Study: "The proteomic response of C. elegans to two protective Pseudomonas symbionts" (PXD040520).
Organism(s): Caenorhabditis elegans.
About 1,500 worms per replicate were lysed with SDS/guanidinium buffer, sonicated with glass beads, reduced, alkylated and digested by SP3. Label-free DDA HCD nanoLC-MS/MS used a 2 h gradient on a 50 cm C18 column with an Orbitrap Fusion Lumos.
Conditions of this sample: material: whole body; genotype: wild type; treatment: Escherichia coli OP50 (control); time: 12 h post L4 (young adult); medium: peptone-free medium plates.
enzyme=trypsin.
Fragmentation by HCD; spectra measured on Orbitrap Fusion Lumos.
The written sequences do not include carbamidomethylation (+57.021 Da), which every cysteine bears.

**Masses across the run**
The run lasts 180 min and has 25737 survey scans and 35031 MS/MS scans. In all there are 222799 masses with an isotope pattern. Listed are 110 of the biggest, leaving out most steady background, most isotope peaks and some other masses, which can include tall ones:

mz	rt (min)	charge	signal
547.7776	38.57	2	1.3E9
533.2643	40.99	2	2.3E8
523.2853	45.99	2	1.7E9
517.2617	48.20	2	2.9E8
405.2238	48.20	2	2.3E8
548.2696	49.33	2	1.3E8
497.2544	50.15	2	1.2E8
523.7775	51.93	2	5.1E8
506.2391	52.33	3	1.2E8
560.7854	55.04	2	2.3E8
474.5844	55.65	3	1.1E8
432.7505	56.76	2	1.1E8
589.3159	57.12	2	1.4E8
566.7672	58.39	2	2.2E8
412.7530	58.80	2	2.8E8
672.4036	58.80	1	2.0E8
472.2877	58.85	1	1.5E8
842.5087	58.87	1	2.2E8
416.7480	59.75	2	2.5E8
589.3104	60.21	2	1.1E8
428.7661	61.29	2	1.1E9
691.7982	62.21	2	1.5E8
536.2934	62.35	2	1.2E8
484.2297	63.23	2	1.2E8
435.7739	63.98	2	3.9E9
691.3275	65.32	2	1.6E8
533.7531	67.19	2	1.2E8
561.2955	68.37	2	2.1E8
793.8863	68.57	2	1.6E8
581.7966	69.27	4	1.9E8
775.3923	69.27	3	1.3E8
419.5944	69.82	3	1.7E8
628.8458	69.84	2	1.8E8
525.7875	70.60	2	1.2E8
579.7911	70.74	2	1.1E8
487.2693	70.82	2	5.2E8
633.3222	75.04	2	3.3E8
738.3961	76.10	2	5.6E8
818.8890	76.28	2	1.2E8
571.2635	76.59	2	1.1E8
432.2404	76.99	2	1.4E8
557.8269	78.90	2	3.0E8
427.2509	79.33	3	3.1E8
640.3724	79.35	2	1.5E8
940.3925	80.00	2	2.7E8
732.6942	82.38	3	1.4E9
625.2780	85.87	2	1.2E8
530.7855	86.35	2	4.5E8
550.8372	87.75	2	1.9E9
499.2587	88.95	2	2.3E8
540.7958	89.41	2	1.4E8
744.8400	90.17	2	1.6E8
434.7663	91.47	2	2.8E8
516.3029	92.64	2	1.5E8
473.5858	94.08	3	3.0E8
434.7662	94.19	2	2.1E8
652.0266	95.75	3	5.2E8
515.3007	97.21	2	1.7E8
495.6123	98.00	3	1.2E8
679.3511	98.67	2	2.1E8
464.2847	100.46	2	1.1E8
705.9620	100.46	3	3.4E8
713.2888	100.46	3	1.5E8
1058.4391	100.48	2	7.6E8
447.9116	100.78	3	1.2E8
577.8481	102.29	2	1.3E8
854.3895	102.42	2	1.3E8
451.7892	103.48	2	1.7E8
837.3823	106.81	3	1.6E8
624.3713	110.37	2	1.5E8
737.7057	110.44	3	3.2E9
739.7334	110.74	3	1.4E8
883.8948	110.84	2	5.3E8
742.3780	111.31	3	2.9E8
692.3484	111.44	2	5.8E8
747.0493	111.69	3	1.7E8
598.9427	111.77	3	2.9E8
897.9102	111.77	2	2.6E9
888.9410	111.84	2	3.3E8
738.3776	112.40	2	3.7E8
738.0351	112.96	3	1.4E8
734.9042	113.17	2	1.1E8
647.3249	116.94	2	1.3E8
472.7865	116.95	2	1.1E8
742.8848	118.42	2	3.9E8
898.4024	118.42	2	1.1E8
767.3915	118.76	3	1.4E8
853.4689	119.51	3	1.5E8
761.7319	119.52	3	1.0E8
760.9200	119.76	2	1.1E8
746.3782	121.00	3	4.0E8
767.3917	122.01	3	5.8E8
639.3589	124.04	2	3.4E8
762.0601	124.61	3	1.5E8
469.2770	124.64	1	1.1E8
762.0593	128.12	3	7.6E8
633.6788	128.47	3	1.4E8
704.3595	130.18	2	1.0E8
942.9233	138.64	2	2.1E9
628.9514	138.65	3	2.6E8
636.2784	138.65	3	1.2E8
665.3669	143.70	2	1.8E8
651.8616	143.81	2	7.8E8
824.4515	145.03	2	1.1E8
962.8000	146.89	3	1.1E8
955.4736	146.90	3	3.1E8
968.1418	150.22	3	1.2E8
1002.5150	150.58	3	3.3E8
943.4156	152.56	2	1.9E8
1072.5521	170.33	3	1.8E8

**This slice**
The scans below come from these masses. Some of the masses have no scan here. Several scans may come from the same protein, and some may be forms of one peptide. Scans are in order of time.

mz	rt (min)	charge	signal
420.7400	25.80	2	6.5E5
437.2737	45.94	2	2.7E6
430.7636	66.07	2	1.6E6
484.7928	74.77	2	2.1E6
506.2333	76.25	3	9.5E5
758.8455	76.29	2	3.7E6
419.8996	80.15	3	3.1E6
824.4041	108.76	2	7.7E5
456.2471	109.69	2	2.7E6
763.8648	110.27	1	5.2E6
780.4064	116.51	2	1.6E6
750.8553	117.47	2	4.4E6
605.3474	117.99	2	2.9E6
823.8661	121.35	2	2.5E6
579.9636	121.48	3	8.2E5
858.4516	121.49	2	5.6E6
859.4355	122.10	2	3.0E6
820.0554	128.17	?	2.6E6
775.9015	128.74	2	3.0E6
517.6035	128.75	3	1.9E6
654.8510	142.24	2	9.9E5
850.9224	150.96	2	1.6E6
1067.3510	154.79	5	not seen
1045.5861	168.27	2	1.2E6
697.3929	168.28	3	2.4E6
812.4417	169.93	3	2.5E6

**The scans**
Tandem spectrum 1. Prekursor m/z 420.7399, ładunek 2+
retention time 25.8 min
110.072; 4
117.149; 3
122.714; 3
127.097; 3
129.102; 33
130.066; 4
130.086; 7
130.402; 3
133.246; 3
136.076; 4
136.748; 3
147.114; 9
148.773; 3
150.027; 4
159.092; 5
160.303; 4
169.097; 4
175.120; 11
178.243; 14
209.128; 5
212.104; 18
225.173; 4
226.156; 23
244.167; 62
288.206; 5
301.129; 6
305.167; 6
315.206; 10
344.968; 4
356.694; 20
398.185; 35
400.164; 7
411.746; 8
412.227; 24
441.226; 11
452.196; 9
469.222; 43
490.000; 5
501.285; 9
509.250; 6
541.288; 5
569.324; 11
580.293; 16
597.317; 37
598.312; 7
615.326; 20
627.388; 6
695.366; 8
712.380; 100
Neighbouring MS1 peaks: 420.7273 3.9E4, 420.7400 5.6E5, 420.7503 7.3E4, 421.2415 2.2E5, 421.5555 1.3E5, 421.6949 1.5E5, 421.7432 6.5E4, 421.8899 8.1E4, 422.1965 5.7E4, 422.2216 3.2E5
Peak labels: 147.114 = y1 | 244.167 = y2 | 315.206 = y3 | 501.285 = y4 | 615.326 = y5 | 712.380 = y6 | 356.694 = y6^2+ | 226.156 = b2 | 597.317 = b5 | 129.102 = y1-18 | 130.086 = y1-17 | 209.128 = b2-17 | 509.250 = b4-17 | 580.293 = b5-17 | 569.324 = a5 | 412.227 = p-17^2+ | 169.097 = internal AP | 212.104 = internal PN | 301.129 = internal NW | 398.185 = internal PNW | 469.222 = internal PNWA | 159.092 = immonium W
Match: KPNWAPK 99%
From: TspO/MBR family protein (tspo-1, C7FZU5)

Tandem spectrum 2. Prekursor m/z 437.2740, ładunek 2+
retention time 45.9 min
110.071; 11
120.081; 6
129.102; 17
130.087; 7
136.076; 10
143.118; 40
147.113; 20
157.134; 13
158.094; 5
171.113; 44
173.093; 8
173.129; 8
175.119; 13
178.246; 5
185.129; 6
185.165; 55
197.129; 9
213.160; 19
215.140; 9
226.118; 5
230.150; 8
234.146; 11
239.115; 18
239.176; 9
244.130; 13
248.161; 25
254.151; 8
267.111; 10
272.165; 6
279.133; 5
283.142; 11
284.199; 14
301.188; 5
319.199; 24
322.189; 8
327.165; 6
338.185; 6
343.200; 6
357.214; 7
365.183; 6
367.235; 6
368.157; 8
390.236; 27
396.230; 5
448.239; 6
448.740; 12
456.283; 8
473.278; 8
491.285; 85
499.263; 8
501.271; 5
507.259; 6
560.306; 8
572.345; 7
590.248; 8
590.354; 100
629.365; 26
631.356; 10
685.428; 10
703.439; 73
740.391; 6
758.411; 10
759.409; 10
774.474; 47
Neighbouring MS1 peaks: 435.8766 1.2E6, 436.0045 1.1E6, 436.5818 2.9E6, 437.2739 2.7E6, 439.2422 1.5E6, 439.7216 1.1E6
Peak labels: 147.113 = y1 | 248.161 = y2 | 319.199 = y3 | 390.236 = y4 | 491.285 = y5 | 590.354 = y6 | 703.439 = y7 | 774.474 = y8 | 171.113 = b2 | 284.199 = b3 | 129.102 = y1-18 | 130.087 = y1-17 | 230.150 = y2-18 | 301.188 = y3-18 | 473.278 = y5-18 | 572.345 = y6-18 | 685.428 = y7-18 | 143.118 = a2 | 157.134 = internal AI-28 | 173.093 = internal TA | 185.129 = internal AI | 185.165 = internal IV-28 | 213.160 = internal IV | 226.118 = internal TAA-18 | 244.130 = internal TAA | 343.200 = internal VTAA
Match: VAIVTAATK 99%
From: Dehydrogenase/reductase SDR family member 4 (dhrs-4, G5EGA6)

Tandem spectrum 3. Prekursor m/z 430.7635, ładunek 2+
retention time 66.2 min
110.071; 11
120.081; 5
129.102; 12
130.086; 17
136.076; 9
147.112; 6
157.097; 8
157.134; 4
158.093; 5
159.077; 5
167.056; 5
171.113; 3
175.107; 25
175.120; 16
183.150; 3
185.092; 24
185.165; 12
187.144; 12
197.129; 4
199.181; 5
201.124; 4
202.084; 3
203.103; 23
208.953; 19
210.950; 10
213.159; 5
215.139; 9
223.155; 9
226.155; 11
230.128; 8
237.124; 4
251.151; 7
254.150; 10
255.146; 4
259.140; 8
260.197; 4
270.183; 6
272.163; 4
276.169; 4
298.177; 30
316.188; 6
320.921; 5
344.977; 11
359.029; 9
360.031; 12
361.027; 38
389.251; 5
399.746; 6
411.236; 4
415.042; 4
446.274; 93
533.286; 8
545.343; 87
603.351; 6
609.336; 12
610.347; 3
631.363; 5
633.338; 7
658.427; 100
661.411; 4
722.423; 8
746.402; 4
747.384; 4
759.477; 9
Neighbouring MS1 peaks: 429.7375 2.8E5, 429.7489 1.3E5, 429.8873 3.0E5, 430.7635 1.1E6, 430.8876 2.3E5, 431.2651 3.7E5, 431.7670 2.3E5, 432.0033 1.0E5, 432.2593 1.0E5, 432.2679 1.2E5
Peak labels: 175.120 = y1 | 276.169 = y2 | 389.251 = y3 | 446.274 = y4 | 545.343 = y5 | 658.427 = y6 | 759.477 = y7 | 203.103 = b2 | 316.188 = b3 | 158.093 = y1-17 | 259.140 = y2-17 | 185.092 = b2-18 | 298.177 = b3-18 | 175.107 = a2 | 129.102 = internal VG-28 | 157.097 = internal VG | 171.113 = internal GL | 185.165 = internal LV-28 | 187.144 = internal TL-28 | 197.129 = internal TL-18 | 213.159 = internal LV | 215.139 = internal TL | 254.150 = internal GLT-18 | 270.183 = internal LVG | 272.163 = internal GLT
Match: TTLVGLTR 99%
From: Dehydrogenase/reductase SDR family member 4 (dhrs-4, G5EGA6)

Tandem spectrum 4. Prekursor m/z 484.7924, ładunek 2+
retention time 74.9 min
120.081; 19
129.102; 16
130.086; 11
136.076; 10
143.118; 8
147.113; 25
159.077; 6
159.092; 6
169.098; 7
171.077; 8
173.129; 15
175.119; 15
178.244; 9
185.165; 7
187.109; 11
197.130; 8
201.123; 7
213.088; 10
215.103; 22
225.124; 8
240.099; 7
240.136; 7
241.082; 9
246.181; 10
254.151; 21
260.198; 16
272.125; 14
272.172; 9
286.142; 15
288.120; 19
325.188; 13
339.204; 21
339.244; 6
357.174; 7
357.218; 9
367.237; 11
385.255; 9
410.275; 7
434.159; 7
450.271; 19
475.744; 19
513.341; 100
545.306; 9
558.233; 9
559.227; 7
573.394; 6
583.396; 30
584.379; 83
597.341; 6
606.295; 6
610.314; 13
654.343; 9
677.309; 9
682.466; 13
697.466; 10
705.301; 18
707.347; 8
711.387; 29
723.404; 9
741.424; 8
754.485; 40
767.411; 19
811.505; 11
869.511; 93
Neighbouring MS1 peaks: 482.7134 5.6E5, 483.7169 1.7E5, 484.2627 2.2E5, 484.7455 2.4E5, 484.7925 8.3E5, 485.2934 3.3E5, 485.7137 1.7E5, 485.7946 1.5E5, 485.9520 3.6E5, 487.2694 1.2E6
Peak labels: 147.113 = y1 | 260.198 = y2 | 513.341 = y5 | 584.379 = y6 | 697.466 = y7 | 754.485 = y8 | 869.511 = y9 | 215.103 = b2 | 272.125 = b3 | 129.102 = y1-18 | 130.086 = y1-17 | 187.109 = a2 | 169.098 = internal AP | 254.151 = internal PGV | 286.142 = internal N(deam)GI | 325.188 = internal APGV | 339.204 = internal GIAP | 367.237 = internal PGVI
Match: VN(deam)GIAPGVIK 99%
From: Dehydrogenase/reductase SDR family member 4 (dhrs-4, G5EGA6)

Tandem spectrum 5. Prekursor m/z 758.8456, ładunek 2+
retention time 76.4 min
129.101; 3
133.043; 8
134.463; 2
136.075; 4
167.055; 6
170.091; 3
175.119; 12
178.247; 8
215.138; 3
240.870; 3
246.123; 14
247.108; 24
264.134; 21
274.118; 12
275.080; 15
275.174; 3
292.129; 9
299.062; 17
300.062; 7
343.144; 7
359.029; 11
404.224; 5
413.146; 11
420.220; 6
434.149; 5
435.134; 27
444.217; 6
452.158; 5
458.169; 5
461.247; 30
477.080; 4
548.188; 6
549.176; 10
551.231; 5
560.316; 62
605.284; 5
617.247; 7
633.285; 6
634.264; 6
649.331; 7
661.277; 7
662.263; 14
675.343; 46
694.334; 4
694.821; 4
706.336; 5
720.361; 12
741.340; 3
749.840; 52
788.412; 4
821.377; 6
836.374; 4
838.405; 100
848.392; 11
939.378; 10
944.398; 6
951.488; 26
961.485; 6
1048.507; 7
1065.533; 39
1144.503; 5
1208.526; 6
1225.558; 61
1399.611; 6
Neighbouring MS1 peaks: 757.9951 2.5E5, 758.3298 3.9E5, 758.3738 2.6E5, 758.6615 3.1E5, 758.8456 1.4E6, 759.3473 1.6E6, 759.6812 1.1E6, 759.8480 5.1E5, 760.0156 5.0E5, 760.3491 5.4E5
Peak labels: 175.119 = y1 | 404.224 = y3 | 461.247 = y4 | 560.316 = y5 | 675.343 = y6 | 838.405 = y7 | 951.488 = y8 | 1065.533 = y9 | 1225.558 = y10 | 694.821 = y11^2+ | 292.129 = b2 | 452.158 = b3 | 444.217 = y4-17 | 821.377 = y7-17 | 1048.507 = y9-17 | 1208.526 = y10-17 | 274.118 = b2-18 | 434.149 = b3-18 | 435.134 = b3-17 | 548.188 = b4-18 | 549.176 = b4-17 | 661.277 = b5-18 | 662.263 = b5-17 | 264.134 = a2 | 749.840 = p-18^2+ | 275.080 = internal CN | 551.231 = internal YCNI | 133.043 = immonium C(cam) | 136.075 = immonium Y
Match: QYCNIYDVGTQR 99%
From: Peptidase A1 domain-containing protein (asp-2, Q86NE0)

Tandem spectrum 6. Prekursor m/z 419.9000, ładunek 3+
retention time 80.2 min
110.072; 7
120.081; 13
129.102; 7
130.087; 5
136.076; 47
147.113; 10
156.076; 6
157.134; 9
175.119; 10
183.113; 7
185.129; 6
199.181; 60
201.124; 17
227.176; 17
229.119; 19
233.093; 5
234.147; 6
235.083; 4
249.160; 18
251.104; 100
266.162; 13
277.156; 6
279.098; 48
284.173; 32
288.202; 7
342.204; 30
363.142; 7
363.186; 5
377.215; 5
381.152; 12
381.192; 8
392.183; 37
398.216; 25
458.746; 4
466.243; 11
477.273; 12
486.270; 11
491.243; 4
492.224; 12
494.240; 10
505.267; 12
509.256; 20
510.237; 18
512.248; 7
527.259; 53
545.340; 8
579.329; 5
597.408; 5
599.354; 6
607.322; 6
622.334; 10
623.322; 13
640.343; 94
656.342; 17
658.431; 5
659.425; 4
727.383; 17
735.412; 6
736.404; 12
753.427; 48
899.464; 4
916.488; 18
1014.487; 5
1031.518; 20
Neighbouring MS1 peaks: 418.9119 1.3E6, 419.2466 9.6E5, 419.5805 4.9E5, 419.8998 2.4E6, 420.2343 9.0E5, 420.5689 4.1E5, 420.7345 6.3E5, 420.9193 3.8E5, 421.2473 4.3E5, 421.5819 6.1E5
Peak labels: 147.113 = y1 | 284.173 = y2 | 398.216 = y3 | 527.259 = y4 | 640.343 = y5 | 753.427 = y6 | 377.215 = y6^2+ | 916.488 = y7 | 458.746 = y7^2+ | 1031.518 = y8 | 227.176 = b2 | 342.204 = b3 | 505.267 = b4 | 129.102 = y1-18 | 130.087 = y1-17 | 266.162 = y2-18 | 381.192 = y3-17 | 510.237 = y4-17 | 622.334 = y5-18 | 623.322 = y5-17 | 735.412 = y6-18 | 736.404 = y6-17 | 899.464 = y7-17 | 1014.487 = y8-17 | 199.181 = a2 | 477.273 = a4 | 201.124 = internal ID-28 | 229.119 = internal ID | 249.160 = internal YL-28 | 251.104 = internal DY-28 | 277.156 = internal YL | 279.098 = internal DY | 363.142 = internal ENH-18 | 381.152 = internal ENH | 392.183 = internal IDY | 494.240 = internal IENH | 110.072 = immonium H | 136.076 = immonium Y
Match: IIDYLIENHK 99%
From: Adenylosuccinate synthetase (adss-1, P91134)

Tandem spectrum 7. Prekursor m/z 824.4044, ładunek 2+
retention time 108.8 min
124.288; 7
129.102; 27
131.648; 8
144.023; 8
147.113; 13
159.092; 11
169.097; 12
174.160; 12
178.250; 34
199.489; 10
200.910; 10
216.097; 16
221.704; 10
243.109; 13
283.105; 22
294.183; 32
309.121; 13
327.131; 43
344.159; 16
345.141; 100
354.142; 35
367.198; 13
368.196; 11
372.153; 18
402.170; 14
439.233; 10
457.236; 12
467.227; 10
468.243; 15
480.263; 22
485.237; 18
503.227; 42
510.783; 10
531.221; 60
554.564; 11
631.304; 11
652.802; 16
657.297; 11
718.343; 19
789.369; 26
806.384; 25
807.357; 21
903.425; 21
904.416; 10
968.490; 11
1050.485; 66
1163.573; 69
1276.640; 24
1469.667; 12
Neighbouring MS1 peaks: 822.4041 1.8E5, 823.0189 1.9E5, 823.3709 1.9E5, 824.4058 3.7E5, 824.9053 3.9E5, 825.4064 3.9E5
Peak labels: 147.113 = y1 | 468.243 = y4 | 631.304 = y5 | 718.343 = y6 | 789.369 = y7 | 903.425 = y8 | 1050.485 = y9 | 1163.573 = y10 | 1276.640 = y11 | 372.153 = b5 | 485.237 = b6 | 129.102 = y1-18 | 283.105 = b4-18 | 354.142 = b5-18 | 467.227 = b6-18 | 216.097 = a3 | 344.159 = a5 | 457.236 = a6 | 243.109 = internal GGGA
Match: EGGGAIIFNASYSAYK 99%
From: Dehydrogenase/reductase SDR family member 4 (dhrs-4, G5EGA6)

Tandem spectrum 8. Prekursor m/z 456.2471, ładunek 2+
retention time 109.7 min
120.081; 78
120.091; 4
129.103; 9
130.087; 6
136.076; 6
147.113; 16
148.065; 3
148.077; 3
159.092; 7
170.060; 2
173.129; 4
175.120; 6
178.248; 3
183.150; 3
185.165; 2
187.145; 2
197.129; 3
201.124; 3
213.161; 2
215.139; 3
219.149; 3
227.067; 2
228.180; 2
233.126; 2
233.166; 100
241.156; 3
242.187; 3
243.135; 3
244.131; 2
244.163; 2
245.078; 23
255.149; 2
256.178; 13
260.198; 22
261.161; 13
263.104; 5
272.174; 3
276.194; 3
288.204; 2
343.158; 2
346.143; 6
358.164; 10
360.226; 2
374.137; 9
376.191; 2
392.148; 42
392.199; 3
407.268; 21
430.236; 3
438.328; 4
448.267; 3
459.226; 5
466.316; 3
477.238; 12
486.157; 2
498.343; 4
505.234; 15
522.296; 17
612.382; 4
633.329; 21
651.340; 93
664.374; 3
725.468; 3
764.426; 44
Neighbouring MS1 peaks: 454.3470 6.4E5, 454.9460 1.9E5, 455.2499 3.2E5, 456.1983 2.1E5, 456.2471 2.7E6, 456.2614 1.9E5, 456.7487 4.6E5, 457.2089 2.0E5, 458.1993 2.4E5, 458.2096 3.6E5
Peak labels: 147.113 = y1 | 260.198 = y2 | 407.268 = y3 | 522.296 = y4 | 651.340 = y5 | 764.426 = y6 | 261.161 = b2 | 505.234 = b4 | 129.103 = y1-18 | 130.087 = y1-17 | 242.187 = y2-18 | 633.329 = y5-18 | 233.166 = a2 | 477.238 = a4 | 215.139 = internal IE-28 | 227.067 = internal ED-18 | 243.135 = internal IE | 245.078 = internal ED | 263.104 = internal DF | 358.164 = internal IED | 374.137 = internal EDF-18 | 376.191 = internal DFI | 392.148 = internal EDF | 120.081 = immonium F
Match: FIEDFIK 99%
From: Adenylosuccinate synthetase (adss-1, P91134)

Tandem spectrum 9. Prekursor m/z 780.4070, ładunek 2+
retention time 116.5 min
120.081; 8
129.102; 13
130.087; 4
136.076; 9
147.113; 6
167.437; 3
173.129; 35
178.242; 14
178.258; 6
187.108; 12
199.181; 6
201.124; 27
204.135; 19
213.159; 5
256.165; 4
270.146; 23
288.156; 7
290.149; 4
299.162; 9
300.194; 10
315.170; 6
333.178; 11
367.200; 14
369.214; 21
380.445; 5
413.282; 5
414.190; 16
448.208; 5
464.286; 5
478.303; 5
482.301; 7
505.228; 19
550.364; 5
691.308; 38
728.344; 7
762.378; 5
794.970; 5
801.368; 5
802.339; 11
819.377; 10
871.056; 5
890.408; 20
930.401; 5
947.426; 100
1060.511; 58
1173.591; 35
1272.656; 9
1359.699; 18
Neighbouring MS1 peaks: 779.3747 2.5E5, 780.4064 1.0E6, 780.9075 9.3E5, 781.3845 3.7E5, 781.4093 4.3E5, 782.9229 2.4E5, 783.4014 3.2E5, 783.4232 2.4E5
Peak labels: 147.113 = y1 | 204.135 = y2 | 333.178 = y3 | 448.208 = y4 | 505.228 = y5 | 691.308 = y6 | 819.377 = y7 | 890.408 = y8 | 947.426 = y9 | 1060.511 = y10 | 1173.591 = y11 | 1272.656 = y12 | 1359.699 = y13 | 201.124 = b2 | 288.156 = b3 | 129.102 = y1-18 | 130.087 = y1-17 | 187.108 = y2-17 | 315.170 = y3-18 | 802.339 = y7-17 | 930.401 = y9-17 | 270.146 = b3-18 | 369.214 = b4-18 | 482.301 = b5-18 | 173.129 = a2 | 213.159 = internal VL | 300.194 = internal SVL
Match: TVSVLLGAQWGDEGK 99%
From: Adenylosuccinate synthetase (adss-1, P91134)

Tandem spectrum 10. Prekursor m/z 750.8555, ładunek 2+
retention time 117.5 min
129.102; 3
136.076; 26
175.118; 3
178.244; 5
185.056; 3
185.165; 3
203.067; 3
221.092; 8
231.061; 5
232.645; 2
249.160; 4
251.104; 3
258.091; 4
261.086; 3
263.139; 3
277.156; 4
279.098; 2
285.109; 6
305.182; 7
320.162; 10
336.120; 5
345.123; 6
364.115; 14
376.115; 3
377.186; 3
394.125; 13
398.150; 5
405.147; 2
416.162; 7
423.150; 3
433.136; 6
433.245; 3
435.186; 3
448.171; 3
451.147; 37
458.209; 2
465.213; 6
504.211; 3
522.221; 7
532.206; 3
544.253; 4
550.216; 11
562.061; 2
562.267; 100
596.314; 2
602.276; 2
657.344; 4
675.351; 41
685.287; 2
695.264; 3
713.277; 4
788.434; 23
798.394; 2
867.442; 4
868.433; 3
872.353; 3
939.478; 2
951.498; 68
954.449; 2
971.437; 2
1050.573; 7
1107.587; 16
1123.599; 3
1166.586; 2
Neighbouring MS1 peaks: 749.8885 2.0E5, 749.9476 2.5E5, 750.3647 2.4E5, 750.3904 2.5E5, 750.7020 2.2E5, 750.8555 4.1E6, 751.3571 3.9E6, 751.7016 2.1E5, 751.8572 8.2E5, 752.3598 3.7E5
Peak labels: 305.182 = y3 | 465.213 = y4 | 562.267 = y5 | 675.351 = y6 | 788.434 = y7 | 951.498 = y8 | 1050.573 = y9 | 1107.587 = y10 | 231.061 = b2 | 394.125 = b3 | 451.147 = b4 | 550.216 = b5 | 713.277 = b6 | 129.102 = y1-18 | 544.253 = y5-18 | 657.344 = y6-18 | 376.115 = b3-18 | 433.136 = b4-18 | 532.206 = b5-18 | 695.264 = b6-18 | 203.067 = a2 | 423.150 = a4 | 522.221 = a5 | 685.287 = a6 | 221.092 = internal YG | 249.160 = internal YI-28 | 251.104 = internal DY-28 | 258.091 = internal PC | 263.139 = internal VY | 277.156 = internal YI | 279.098 = internal DY | 320.162 = internal YGV | 336.120 = internal DYG | 345.123 = internal PCS | 416.162 = internal PCSA | 433.245 = internal GVYI | 435.186 = internal DYGV | 458.209 = internal LPCS | 136.076 = immonium Y
Match: DDYGVYILPCSAK 99%
From: Peptidase A1 domain-containing protein (asp-2, Q86NE0)

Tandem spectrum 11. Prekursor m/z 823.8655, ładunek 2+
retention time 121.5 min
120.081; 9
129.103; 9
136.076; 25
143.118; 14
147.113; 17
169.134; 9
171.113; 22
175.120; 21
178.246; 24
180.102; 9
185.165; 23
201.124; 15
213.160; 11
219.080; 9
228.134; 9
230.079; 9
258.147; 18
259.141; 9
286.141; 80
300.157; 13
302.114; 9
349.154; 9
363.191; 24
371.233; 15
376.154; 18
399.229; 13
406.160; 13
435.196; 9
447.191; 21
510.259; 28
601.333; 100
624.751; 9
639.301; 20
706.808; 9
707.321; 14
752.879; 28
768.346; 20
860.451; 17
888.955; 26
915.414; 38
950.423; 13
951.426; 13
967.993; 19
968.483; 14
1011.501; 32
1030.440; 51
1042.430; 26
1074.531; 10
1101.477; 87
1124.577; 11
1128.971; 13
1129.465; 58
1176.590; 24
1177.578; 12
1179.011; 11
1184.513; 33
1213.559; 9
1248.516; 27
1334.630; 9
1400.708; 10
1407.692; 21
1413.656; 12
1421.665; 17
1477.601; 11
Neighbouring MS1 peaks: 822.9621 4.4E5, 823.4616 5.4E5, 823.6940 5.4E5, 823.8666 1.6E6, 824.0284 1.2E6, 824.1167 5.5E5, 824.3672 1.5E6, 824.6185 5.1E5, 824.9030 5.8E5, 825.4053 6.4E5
Peak labels: 147.113 = y1 | 363.191 = y3 | 510.259 = y4 | 639.301 = y5 | 768.346 = y6 | 915.414 = y7 | 1030.440 = y8 | 1101.477 = y9 | 1248.516 = y10 | 171.113 = b2 | 286.141 = b3 | 399.229 = b4 | 129.103 = y1-18 | 1184.513 = y10-64 | 143.118 = a2 | 258.147 = a3 | 371.233 = a4 | 300.157 = internal ADL | 376.154 = internal DLM(ox) | 406.160 = internal FEE | 447.191 = internal ADLM(ox) | 120.081 = immonium F
Match: VADLM(ox)ADFEEFSEK 99%
From: Adenylosuccinate synthetase (adss-1, P91134)

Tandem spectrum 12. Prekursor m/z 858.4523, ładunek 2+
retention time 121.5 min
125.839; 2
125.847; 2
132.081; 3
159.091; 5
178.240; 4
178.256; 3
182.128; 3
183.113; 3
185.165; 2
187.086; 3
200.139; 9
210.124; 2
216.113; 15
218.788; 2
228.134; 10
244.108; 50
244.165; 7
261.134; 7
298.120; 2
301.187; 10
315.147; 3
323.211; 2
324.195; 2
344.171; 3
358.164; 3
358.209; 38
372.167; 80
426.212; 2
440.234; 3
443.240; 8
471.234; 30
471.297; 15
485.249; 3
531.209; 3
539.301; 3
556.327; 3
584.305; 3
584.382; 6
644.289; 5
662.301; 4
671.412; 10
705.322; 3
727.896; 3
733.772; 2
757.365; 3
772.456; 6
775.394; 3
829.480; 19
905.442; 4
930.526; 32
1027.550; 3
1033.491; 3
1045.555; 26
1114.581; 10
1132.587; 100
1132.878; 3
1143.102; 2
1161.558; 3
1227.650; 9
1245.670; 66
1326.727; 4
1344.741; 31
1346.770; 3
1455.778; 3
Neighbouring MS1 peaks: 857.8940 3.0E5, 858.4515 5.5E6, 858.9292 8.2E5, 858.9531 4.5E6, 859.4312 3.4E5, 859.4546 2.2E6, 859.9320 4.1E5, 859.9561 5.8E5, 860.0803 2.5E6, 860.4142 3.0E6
Peak labels: 244.165 = y2 | 301.187 = y3 | 358.209 = y4 | 471.297 = y5 | 584.382 = y6 | 671.412 = y7 | 772.456 = y8 | 829.480 = y9 | 930.526 = y10 | 1045.555 = y11 | 1132.587 = y12 | 1245.670 = y13 | 1344.741 = y14 | 244.108 = b2 | 372.167 = b3 | 471.234 = b4 | 1027.550 = y11-18 | 1114.581 = y12-18 | 1227.650 = y13-18 | 1326.727 = y14-18 | 1455.778 = y15-17 | 727.896 = y15-18^2+ | 216.113 = a2 | 344.171 = a3 | 443.240 = a4 | 200.139 = internal QV-28 | 228.134 = internal QV | 315.147 = internal WQ | 159.091 = immonium W
Match: GWQVISDTGTSLIGGPK 99%
From: Peptidase A1 domain-containing protein (asp-2, Q86NE0)

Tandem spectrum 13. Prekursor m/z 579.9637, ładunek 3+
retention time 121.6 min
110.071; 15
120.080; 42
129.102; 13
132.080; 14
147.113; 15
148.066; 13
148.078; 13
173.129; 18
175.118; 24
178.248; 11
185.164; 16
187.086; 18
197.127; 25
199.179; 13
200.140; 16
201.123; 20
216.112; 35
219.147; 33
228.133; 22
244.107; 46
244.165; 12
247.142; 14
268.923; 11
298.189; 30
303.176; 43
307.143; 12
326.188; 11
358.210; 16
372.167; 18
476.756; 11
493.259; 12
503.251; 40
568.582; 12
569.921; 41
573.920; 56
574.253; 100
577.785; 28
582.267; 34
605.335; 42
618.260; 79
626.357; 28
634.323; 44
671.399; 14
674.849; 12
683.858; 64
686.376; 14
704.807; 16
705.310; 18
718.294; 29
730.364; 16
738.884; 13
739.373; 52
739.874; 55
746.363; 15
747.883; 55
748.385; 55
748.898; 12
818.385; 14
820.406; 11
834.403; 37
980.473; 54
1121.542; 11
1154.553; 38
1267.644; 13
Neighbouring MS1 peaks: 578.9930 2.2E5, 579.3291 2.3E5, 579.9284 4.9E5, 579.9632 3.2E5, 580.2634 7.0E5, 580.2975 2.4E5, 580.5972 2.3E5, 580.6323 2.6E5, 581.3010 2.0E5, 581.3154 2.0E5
Compared with scan 12, the neutral mass is about 21.98 Da heavier. Recurring here: scan 12's b2, b3, y2, y4 and y7. Moved by the same mass: that scan's y12 to 1154.553, y13 to 1267.644.
Peak labels: 147.113 = y1 | 244.165 = y2 | 358.210 = y4 | 671.399 = y7 | 1154.553 = y12 | 577.785 = y12^2+ | 1267.644 = y13 | 634.323 = y13^2+ | 683.858 = y14^2+ | 747.883 = y15^2+ | 244.107 = b2 | 372.167 = b3 | 129.102 = y1-18 | 674.849 = y14-18^2+ | 738.884 = y15-18^2+ | 739.373 = y15-17^2+ | 216.112 = a2 | 228.133 = internal IGG | 739.874 = y15-17^2+ M+1 | 748.385 = y15^2+ M+1
Match: GWQVISDTGTSLIGGPK plus a sodium ion in place of a proton (+21.982 Da), site not determined 90%
From: Peptidase A1 domain-containing protein (asp-2, Q86NE0)

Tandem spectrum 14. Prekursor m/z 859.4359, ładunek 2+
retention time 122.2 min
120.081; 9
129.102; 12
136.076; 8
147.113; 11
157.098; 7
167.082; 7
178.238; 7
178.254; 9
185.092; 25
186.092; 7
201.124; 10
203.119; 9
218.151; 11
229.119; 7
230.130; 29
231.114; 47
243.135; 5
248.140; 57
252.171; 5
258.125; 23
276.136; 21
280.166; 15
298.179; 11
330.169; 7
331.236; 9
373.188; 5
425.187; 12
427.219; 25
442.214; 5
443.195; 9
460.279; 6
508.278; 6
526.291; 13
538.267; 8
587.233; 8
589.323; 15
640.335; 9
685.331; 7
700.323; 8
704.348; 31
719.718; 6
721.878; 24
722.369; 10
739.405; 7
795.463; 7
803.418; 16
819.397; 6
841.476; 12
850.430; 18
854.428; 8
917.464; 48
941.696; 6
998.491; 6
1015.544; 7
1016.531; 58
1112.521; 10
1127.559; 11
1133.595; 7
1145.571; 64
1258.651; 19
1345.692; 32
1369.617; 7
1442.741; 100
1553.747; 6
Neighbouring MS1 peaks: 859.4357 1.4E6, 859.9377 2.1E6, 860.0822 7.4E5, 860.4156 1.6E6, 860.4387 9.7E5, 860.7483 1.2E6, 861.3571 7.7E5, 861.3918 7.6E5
Peak labels: 147.113 = y1 | 218.151 = y2 | 331.236 = y3 | 460.279 = y4 | 589.323 = y5 | 704.348 = y6 | 803.418 = y7 | 917.464 = y8 | 1016.531 = y9 | 1145.571 = y10 | 1258.651 = y11 | 1345.692 = y12 | 1442.741 = y13 | 721.878 = y13^2+ | 276.136 = b2 | 373.188 = b3 | 129.102 = y1-18 | 201.124 = y2-17 | 1127.559 = y10-18 | 258.125 = b2-18 | 442.214 = b4-18 | 443.195 = b4-17 | 685.331 = b6-17 | 1112.521 = b10-17 | 1553.747 = b14-18 | 248.140 = a2 | 850.430 = p-18^2+ | 157.098 = internal PS-28 | 167.082 = internal PS-18 | 185.092 = internal PS | 229.119 = internal EV | 243.135 = internal IE | 280.166 = internal PSI-18 | 298.179 = internal PSI | 330.169 = internal SIE | 427.219 = internal PSIE | 526.291 = internal PSIEV | 640.335 = internal PSIEVN | 120.081 = immonium F
Match: QFPSIEVNVDEELAK 99%
From: Adenylosuccinate synthetase (adss-1, P91134)

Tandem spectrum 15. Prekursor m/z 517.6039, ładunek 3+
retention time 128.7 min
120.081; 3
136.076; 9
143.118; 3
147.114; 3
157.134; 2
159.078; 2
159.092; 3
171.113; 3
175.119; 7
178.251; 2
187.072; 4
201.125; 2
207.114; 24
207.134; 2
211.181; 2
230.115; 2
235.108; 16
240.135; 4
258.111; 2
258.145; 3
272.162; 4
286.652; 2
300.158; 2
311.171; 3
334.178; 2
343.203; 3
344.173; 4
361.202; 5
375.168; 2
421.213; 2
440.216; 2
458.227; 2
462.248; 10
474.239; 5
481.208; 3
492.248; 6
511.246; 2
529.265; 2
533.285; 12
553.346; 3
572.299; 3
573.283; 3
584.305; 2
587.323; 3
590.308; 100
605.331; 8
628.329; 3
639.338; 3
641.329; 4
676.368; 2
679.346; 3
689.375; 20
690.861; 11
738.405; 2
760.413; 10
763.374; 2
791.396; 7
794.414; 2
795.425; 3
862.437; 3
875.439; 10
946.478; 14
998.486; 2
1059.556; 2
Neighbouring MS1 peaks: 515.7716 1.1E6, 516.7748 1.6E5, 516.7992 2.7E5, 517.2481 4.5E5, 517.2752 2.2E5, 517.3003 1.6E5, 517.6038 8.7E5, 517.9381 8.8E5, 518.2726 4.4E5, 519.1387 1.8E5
Peak labels: 175.119 = y1 | 361.202 = y2 | 462.248 = y3 | 533.285 = y4 | 590.308 = y5 | 689.375 = y6 | 760.413 = y7 | 875.439 = y8 | 946.478 = y9 | 1059.556 = y10 | 235.108 = b2 | 334.178 = b3 | 421.213 = b4 | 492.248 = b5 | 605.331 = b6 | 676.368 = b7 | 791.396 = b8 | 862.437 = b9 | 344.173 = y2-17 | 572.299 = y5-18 | 573.283 = y5-17 | 286.652 = y5-18^2+ | 474.239 = b5-18 | 587.323 = b6-18 | 207.114 = a2 | 143.118 = internal AV-28 | 159.078 = internal SA | 171.113 = internal AV | 187.072 = internal AD | 230.115 = internal GAT | 240.135 = internal VSA-18 | 258.111 = internal ADA | 258.145 = internal VSA | 272.162 = internal SAI | 300.158 = internal IAD | 136.076 = immonium Y | 159.092 = immonium W
Match: AYVSAIADAVGATWR 99%
From: Peptidase A1 domain-containing protein (asp-2, Q86NE0)

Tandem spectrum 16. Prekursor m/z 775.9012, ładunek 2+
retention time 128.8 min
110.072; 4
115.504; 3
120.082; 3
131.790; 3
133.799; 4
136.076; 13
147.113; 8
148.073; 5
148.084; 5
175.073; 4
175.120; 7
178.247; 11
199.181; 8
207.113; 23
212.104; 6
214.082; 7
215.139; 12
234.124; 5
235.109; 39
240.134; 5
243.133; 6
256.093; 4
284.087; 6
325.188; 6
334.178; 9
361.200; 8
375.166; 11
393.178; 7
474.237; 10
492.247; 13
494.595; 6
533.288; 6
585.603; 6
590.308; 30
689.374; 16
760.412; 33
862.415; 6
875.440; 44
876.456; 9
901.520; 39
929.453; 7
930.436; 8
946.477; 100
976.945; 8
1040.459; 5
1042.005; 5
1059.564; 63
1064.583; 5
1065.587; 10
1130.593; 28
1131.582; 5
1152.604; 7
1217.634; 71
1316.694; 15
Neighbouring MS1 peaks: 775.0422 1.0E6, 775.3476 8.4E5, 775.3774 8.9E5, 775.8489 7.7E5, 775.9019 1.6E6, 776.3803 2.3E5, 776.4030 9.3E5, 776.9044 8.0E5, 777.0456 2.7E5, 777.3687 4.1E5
The same neutral mass as scan 15, in a different charge state and at about the same time. Shared peaks include that scan's y2, y4, y5, y6, y7, y8, y9 and y10.
Peak labels: 175.120 = y1 | 361.200 = y2 | 533.288 = y4 | 590.308 = y5 | 689.374 = y6 | 760.412 = y7 | 875.440 = y8 | 946.477 = y9 | 1059.564 = y10 | 1130.593 = y11 | 1217.634 = y12 | 1316.694 = y13 | 235.109 = b2 | 334.178 = b3 | 492.247 = b5 | 929.453 = y9-17 | 474.237 = b5-18 | 207.113 = a2 | 136.076 = immonium Y
Match: AYVSAIADAVGATWR 99%
From: Peptidase A1 domain-containing protein (asp-2, Q86NE0)

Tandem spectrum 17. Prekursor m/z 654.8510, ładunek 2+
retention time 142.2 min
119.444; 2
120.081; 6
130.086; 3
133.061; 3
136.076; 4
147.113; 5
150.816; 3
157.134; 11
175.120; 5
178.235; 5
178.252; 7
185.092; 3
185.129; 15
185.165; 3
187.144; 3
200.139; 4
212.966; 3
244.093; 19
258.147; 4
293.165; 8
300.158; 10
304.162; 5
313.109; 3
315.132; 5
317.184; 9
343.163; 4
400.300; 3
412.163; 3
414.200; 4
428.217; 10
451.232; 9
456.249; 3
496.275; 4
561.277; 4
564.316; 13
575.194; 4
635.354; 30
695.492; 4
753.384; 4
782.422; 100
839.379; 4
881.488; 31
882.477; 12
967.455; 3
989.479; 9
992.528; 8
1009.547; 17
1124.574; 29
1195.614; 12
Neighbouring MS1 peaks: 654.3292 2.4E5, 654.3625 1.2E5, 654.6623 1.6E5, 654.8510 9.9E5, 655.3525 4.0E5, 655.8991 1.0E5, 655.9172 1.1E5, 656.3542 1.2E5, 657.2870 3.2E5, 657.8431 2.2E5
Peak labels: 175.120 = y1 | 304.162 = y2 | 451.232 = y3 | 564.316 = y4 | 635.354 = y5 | 782.422 = y6 | 881.488 = y7 | 1009.547 = y8 | 1124.574 = y9 | 1195.614 = y10 | 185.129 = b2 | 300.158 = b3 | 428.217 = b4 | 992.528 = y8-17 | 496.275 = y8-18^2+ | 157.134 = a2 | 244.093 = internal DQ | 315.132 = internal ADQ | 343.163 = internal DQV | 414.200 = internal ADQV | 120.081 = immonium F
Match: LADQVFALFER 99%
From: Spliceosome associated factor 3, U4/U6 recycling protein (sart-3, Q17430)

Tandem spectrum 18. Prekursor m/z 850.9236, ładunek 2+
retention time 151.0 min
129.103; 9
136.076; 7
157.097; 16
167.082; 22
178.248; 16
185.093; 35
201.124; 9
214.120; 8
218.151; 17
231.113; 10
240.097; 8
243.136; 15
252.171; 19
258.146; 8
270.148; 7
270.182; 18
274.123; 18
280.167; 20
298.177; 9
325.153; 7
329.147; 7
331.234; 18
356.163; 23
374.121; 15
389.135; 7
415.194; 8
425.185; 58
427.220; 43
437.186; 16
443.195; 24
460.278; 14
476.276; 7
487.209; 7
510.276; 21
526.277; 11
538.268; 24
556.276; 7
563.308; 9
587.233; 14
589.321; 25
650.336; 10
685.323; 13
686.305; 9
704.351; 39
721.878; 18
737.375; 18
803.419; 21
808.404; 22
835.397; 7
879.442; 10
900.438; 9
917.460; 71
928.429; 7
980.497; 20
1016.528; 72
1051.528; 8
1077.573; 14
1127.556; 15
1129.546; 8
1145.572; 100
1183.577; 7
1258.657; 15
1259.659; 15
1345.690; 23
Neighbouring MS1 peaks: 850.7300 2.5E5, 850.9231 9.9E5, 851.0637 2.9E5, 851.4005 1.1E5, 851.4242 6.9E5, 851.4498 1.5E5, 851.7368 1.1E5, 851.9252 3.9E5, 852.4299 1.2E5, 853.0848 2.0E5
Against scan 14, this peptide measures about 17.02 Da lighter. Shared peaks include that scan's y6, y7, y8, y9, y10, y11, y12 and y13^2+. Shifted by that mass: scan 14's b3 to 356.163.
Peak labels: 218.151 = y2 | 331.234 = y3 | 460.278 = y4 | 589.321 = y5 | 704.351 = y6 | 803.419 = y7 | 917.460 = y8 | 1016.528 = y9 | 1145.572 = y10 | 1258.657 = y11 | 1345.690 = y12 | 721.878 = y13^2+ | 356.163 = b3 | 443.195 = b4 | 556.276 = b5 | 685.323 = b6 | 129.103 = y1-18 | 201.124 = y2-17 | 900.438 = y8-17 | 1127.556 = y10-18 | 425.185 = b4-18 | 538.268 = b5-18 | 231.113 = a2 | 157.097 = internal PS-28 | 167.082 = internal PS-18 | 185.093 = internal PS | 214.120 = internal VN | 243.136 = internal IE | 280.167 = internal PSI-18 | 298.177 = internal PSI | 329.147 = internal NVD | 374.121 = internal DEE | 427.220 = internal PSIE | 487.209 = internal DEEL | 1259.659 = y11 M+1
Match: (pyro)-QFPSIEVNVDEELAK 99%
From: Adenylosuccinate synthetase (adss-1, P91134)
Further peaks fit a co-eluting peptide: LCYVALDFEQEMATAASSSSLEK, charge 3, m/z 850.73; its peaks: 274.123 = b2 | 437.186 = b3 | 476.276 = y4 | 563.308 = y5 | 650.336 = y6 | 737.375 = y7 | 808.404 = y8 | 879.442 = y9 | 980.497 = y10 | 1051.528 = y11

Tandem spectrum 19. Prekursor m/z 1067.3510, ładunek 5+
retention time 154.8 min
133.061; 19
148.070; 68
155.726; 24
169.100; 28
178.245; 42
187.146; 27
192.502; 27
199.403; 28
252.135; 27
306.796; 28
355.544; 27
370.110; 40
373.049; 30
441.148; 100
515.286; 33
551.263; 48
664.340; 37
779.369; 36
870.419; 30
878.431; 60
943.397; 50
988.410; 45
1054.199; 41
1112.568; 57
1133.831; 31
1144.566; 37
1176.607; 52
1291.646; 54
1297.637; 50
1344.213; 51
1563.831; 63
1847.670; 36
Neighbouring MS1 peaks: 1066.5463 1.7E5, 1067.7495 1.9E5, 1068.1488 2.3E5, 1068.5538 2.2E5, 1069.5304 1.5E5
Peak labels: none
Match: unknown

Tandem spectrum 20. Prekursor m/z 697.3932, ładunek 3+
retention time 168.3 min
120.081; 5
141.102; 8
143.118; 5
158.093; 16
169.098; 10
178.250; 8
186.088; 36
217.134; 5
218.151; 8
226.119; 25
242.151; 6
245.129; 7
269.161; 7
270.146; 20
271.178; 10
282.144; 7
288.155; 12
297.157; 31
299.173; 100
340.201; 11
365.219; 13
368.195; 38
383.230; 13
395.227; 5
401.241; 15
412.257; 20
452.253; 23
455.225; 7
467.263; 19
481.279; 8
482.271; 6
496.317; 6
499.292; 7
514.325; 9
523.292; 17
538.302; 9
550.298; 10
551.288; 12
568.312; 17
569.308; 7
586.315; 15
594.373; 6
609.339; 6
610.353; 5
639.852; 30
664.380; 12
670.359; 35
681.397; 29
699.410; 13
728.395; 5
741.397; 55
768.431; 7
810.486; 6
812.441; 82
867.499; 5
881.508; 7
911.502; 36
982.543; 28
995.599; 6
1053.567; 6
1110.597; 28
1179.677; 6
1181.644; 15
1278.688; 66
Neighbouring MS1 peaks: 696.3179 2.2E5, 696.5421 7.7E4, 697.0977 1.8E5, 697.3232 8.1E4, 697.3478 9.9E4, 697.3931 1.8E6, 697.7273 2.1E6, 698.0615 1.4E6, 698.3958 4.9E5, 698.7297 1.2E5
Peak labels: 218.151 = y2 | 365.219 = y3 | 452.253 = y4 | 523.292 = y5 | 670.359 = y6 | 741.397 = y7 | 812.441 = y8 | 911.502 = y9 | 982.543 = y10 | 1053.567 = y11 | 1110.597 = y12 | 1181.644 = y13 | 1278.688 = y14 | 639.852 = y14^2+ | 186.088 = b2 | 299.173 = b3 | 412.257 = b4 | 499.292 = b5 | 586.315 = b6 | 699.410 = b7 | 1179.677 = b13 | 282.144 = b3-17 | 395.227 = b4-17 | 481.279 = b5-18 | 482.271 = b5-17 | 568.312 = b6-18 | 681.397 = b7-18 | 158.093 = a2 | 271.178 = a3 | 141.102 = internal PA-28 | 169.098 = internal PA | 226.119 = internal PAG | 242.151 = internal AAV | 270.146 = internal ISS-18 | 288.155 = internal ISS | 297.157 = internal PAGA | 368.195 = internal PAGAA | 401.241 = internal IISS | 467.263 = internal PAGAAV | 120.081 = immonium F
Match: NAIISSLIPAGAAVAAFASFAK 99%
From: TspO/MBR family protein (tspo-1, C7FZU5)

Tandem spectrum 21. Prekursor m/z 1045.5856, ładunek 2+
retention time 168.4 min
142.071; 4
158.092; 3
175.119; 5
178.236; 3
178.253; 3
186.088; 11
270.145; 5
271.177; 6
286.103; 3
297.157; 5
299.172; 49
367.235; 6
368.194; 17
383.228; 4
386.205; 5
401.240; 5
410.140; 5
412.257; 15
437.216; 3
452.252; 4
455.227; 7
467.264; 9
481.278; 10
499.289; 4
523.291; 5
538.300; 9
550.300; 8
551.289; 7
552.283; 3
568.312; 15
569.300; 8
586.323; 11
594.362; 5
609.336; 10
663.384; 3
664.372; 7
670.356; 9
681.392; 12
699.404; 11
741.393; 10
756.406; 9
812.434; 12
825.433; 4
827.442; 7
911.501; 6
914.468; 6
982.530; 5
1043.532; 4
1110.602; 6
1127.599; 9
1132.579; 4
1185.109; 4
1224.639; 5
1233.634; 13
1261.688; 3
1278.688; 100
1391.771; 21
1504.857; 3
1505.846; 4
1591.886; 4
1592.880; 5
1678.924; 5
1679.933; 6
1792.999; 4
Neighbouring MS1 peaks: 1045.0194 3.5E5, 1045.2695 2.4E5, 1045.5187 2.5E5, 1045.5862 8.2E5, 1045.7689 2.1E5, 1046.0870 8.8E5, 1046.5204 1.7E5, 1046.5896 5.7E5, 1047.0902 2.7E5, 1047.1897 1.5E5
The same neutral mass as scan 20, in a different charge state and at about the same time. Recurring here: scan 20's y5, y6, y7, y8, y9, y10, y12 and y14.
Peak labels: 452.252 = y4 | 523.291 = y5 | 670.356 = y6 | 741.393 = y7 | 812.434 = y8 | 911.501 = y9 | 982.530 = y10 | 1110.602 = y12 | 1278.688 = y14 | 1391.771 = y15 | 1504.857 = y16 | 1591.886 = y17 | 1678.924 = y18 | 186.088 = b2 | 299.172 = b3 | 412.257 = b4 | 499.289 = b5 | 586.323 = b6 | 699.404 = b7 | 481.278 = b5-18 | 568.312 = b6-18 | 569.300 = b6-17 | 681.392 = b7-18 | 158.092 = a2 | 271.177 = a3 | 297.157 = internal PAGA | 368.194 = internal PAGAA | 401.240 = internal IISS | 467.264 = internal PAGAAV | 1592.880 = y17 M+1 | 1679.933 = y18 M+1
Match: NAIISSLIPAGAAVAAFASFAK 99%
From: TspO/MBR family protein (tspo-1, C7FZU5)

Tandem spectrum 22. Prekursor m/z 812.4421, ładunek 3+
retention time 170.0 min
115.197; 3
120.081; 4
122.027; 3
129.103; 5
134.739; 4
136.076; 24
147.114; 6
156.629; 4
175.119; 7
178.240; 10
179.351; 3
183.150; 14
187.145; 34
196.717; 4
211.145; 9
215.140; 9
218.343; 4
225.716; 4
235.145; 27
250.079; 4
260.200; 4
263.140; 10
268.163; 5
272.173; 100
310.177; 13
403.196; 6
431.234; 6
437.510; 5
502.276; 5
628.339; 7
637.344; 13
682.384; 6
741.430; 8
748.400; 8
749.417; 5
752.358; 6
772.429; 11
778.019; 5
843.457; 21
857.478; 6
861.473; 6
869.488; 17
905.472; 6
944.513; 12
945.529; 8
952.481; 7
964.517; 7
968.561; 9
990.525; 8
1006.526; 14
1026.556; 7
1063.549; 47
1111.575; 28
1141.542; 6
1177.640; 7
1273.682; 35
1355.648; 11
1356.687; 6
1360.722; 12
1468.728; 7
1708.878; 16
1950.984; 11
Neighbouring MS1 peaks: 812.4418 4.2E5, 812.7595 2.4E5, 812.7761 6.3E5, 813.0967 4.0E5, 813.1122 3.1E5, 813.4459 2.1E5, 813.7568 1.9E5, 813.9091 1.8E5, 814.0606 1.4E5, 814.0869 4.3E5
Peak labels: 147.114 = y1 | 310.177 = y2 | 772.429 = y6 | 843.457 = y7 | 1006.526 = y8 | 1063.549 = y9 | 1273.682 = y11 | 637.344 = y11^2+ | 1360.722 = y12 | 263.140 = b2 | 748.400 = b7 | 861.473 = b8 | 129.103 = y1-18 | 628.339 = y11-18^2+ | 403.196 = b4-18 | 502.276 = b5-18 | 944.513 = b9-18 | 235.145 = a2 | 136.076 = immonium Y
Match: VYSAVDLLTLSPLGYASYLVYK 99%
From: TspO/MBR family protein (tspo-1, C7FZU5)

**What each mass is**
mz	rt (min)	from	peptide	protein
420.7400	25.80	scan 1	KPNWAPK	tspo-1
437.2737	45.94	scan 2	VAIVTAATK	dhrs-4
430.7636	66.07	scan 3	TTLVGLTR	dhrs-4
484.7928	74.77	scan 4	VN(deam)GIAPGVIK	dhrs-4
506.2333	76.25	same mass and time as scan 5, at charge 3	QYCNIYDVGTQR	asp-2
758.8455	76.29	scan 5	QYCNIYDVGTQR	asp-2
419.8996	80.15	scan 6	IIDYLIENHK	adss-1
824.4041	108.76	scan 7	EGGGAIIFNASYSAYK	dhrs-4
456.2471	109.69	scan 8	FIEDFIK	adss-1
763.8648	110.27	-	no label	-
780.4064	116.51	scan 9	TVSVLLGAQWGDEGK	adss-1
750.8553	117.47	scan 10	DDYGVYILPCSAK	asp-2
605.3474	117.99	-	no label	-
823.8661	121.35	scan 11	VADLM(ox)ADFEEFSEK	adss-1
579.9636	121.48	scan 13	GWQVISDTGTSLIGGPK with a sodium ion in place of a proton (+21.982 Da) (unlocalised)	asp-2
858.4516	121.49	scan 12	GWQVISDTGTSLIGGPK	asp-2
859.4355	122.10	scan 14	QFPSIEVNVDEELAK	adss-1
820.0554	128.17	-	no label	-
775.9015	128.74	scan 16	AYVSAIADAVGATWR	asp-2
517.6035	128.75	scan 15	AYVSAIADAVGATWR	asp-2
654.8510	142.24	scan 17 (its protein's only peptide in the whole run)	LADQVFALFER	sart-3 (rests on one peptide)
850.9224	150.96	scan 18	(pyro)-QFPSIEVNVDEELAK	adss-1
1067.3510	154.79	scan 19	no label	-
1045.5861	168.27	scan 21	NAIISSLIPAGAAVAAFASFAK	tspo-1
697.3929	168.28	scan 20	NAIISSLIPAGAAVAAFASFAK	tspo-1
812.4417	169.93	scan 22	VYSAVDLLTLSPLGYASYLVYK	tspo-1

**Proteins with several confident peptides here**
- Scans 1, 20, 21 and 22: 3 peptides of TspO/MBR family protein (tspo-1, C7FZU5). These scans cover residues 52-73, 86-92 and 96-117 of its 212 residues.
- Scans 2, 3, 4 and 7: 4 peptides of Dehydrogenase/reductase SDR family member 4 (dhrs-4, G5EGA6). These scans cover residues 12-20, 138-153, 166-173 and 186-195 of its 260 residues.
- Scans 5, 10, 12, 13, 15 and 16: 4 peptides of Peptidase A1 domain-containing protein (asp-2, Q86NE0). These scans cover residues 308-352 and 408-419 of its 429 residues.
- Scans 6, 8, 9, 11, 14 and 18: 5 peptides of Adenylosuccinate synthetase (adss-1, P91134). These scans cover residues 30-44, 47-56, 180-193, 204-218 and 431-437 of its 457 residues.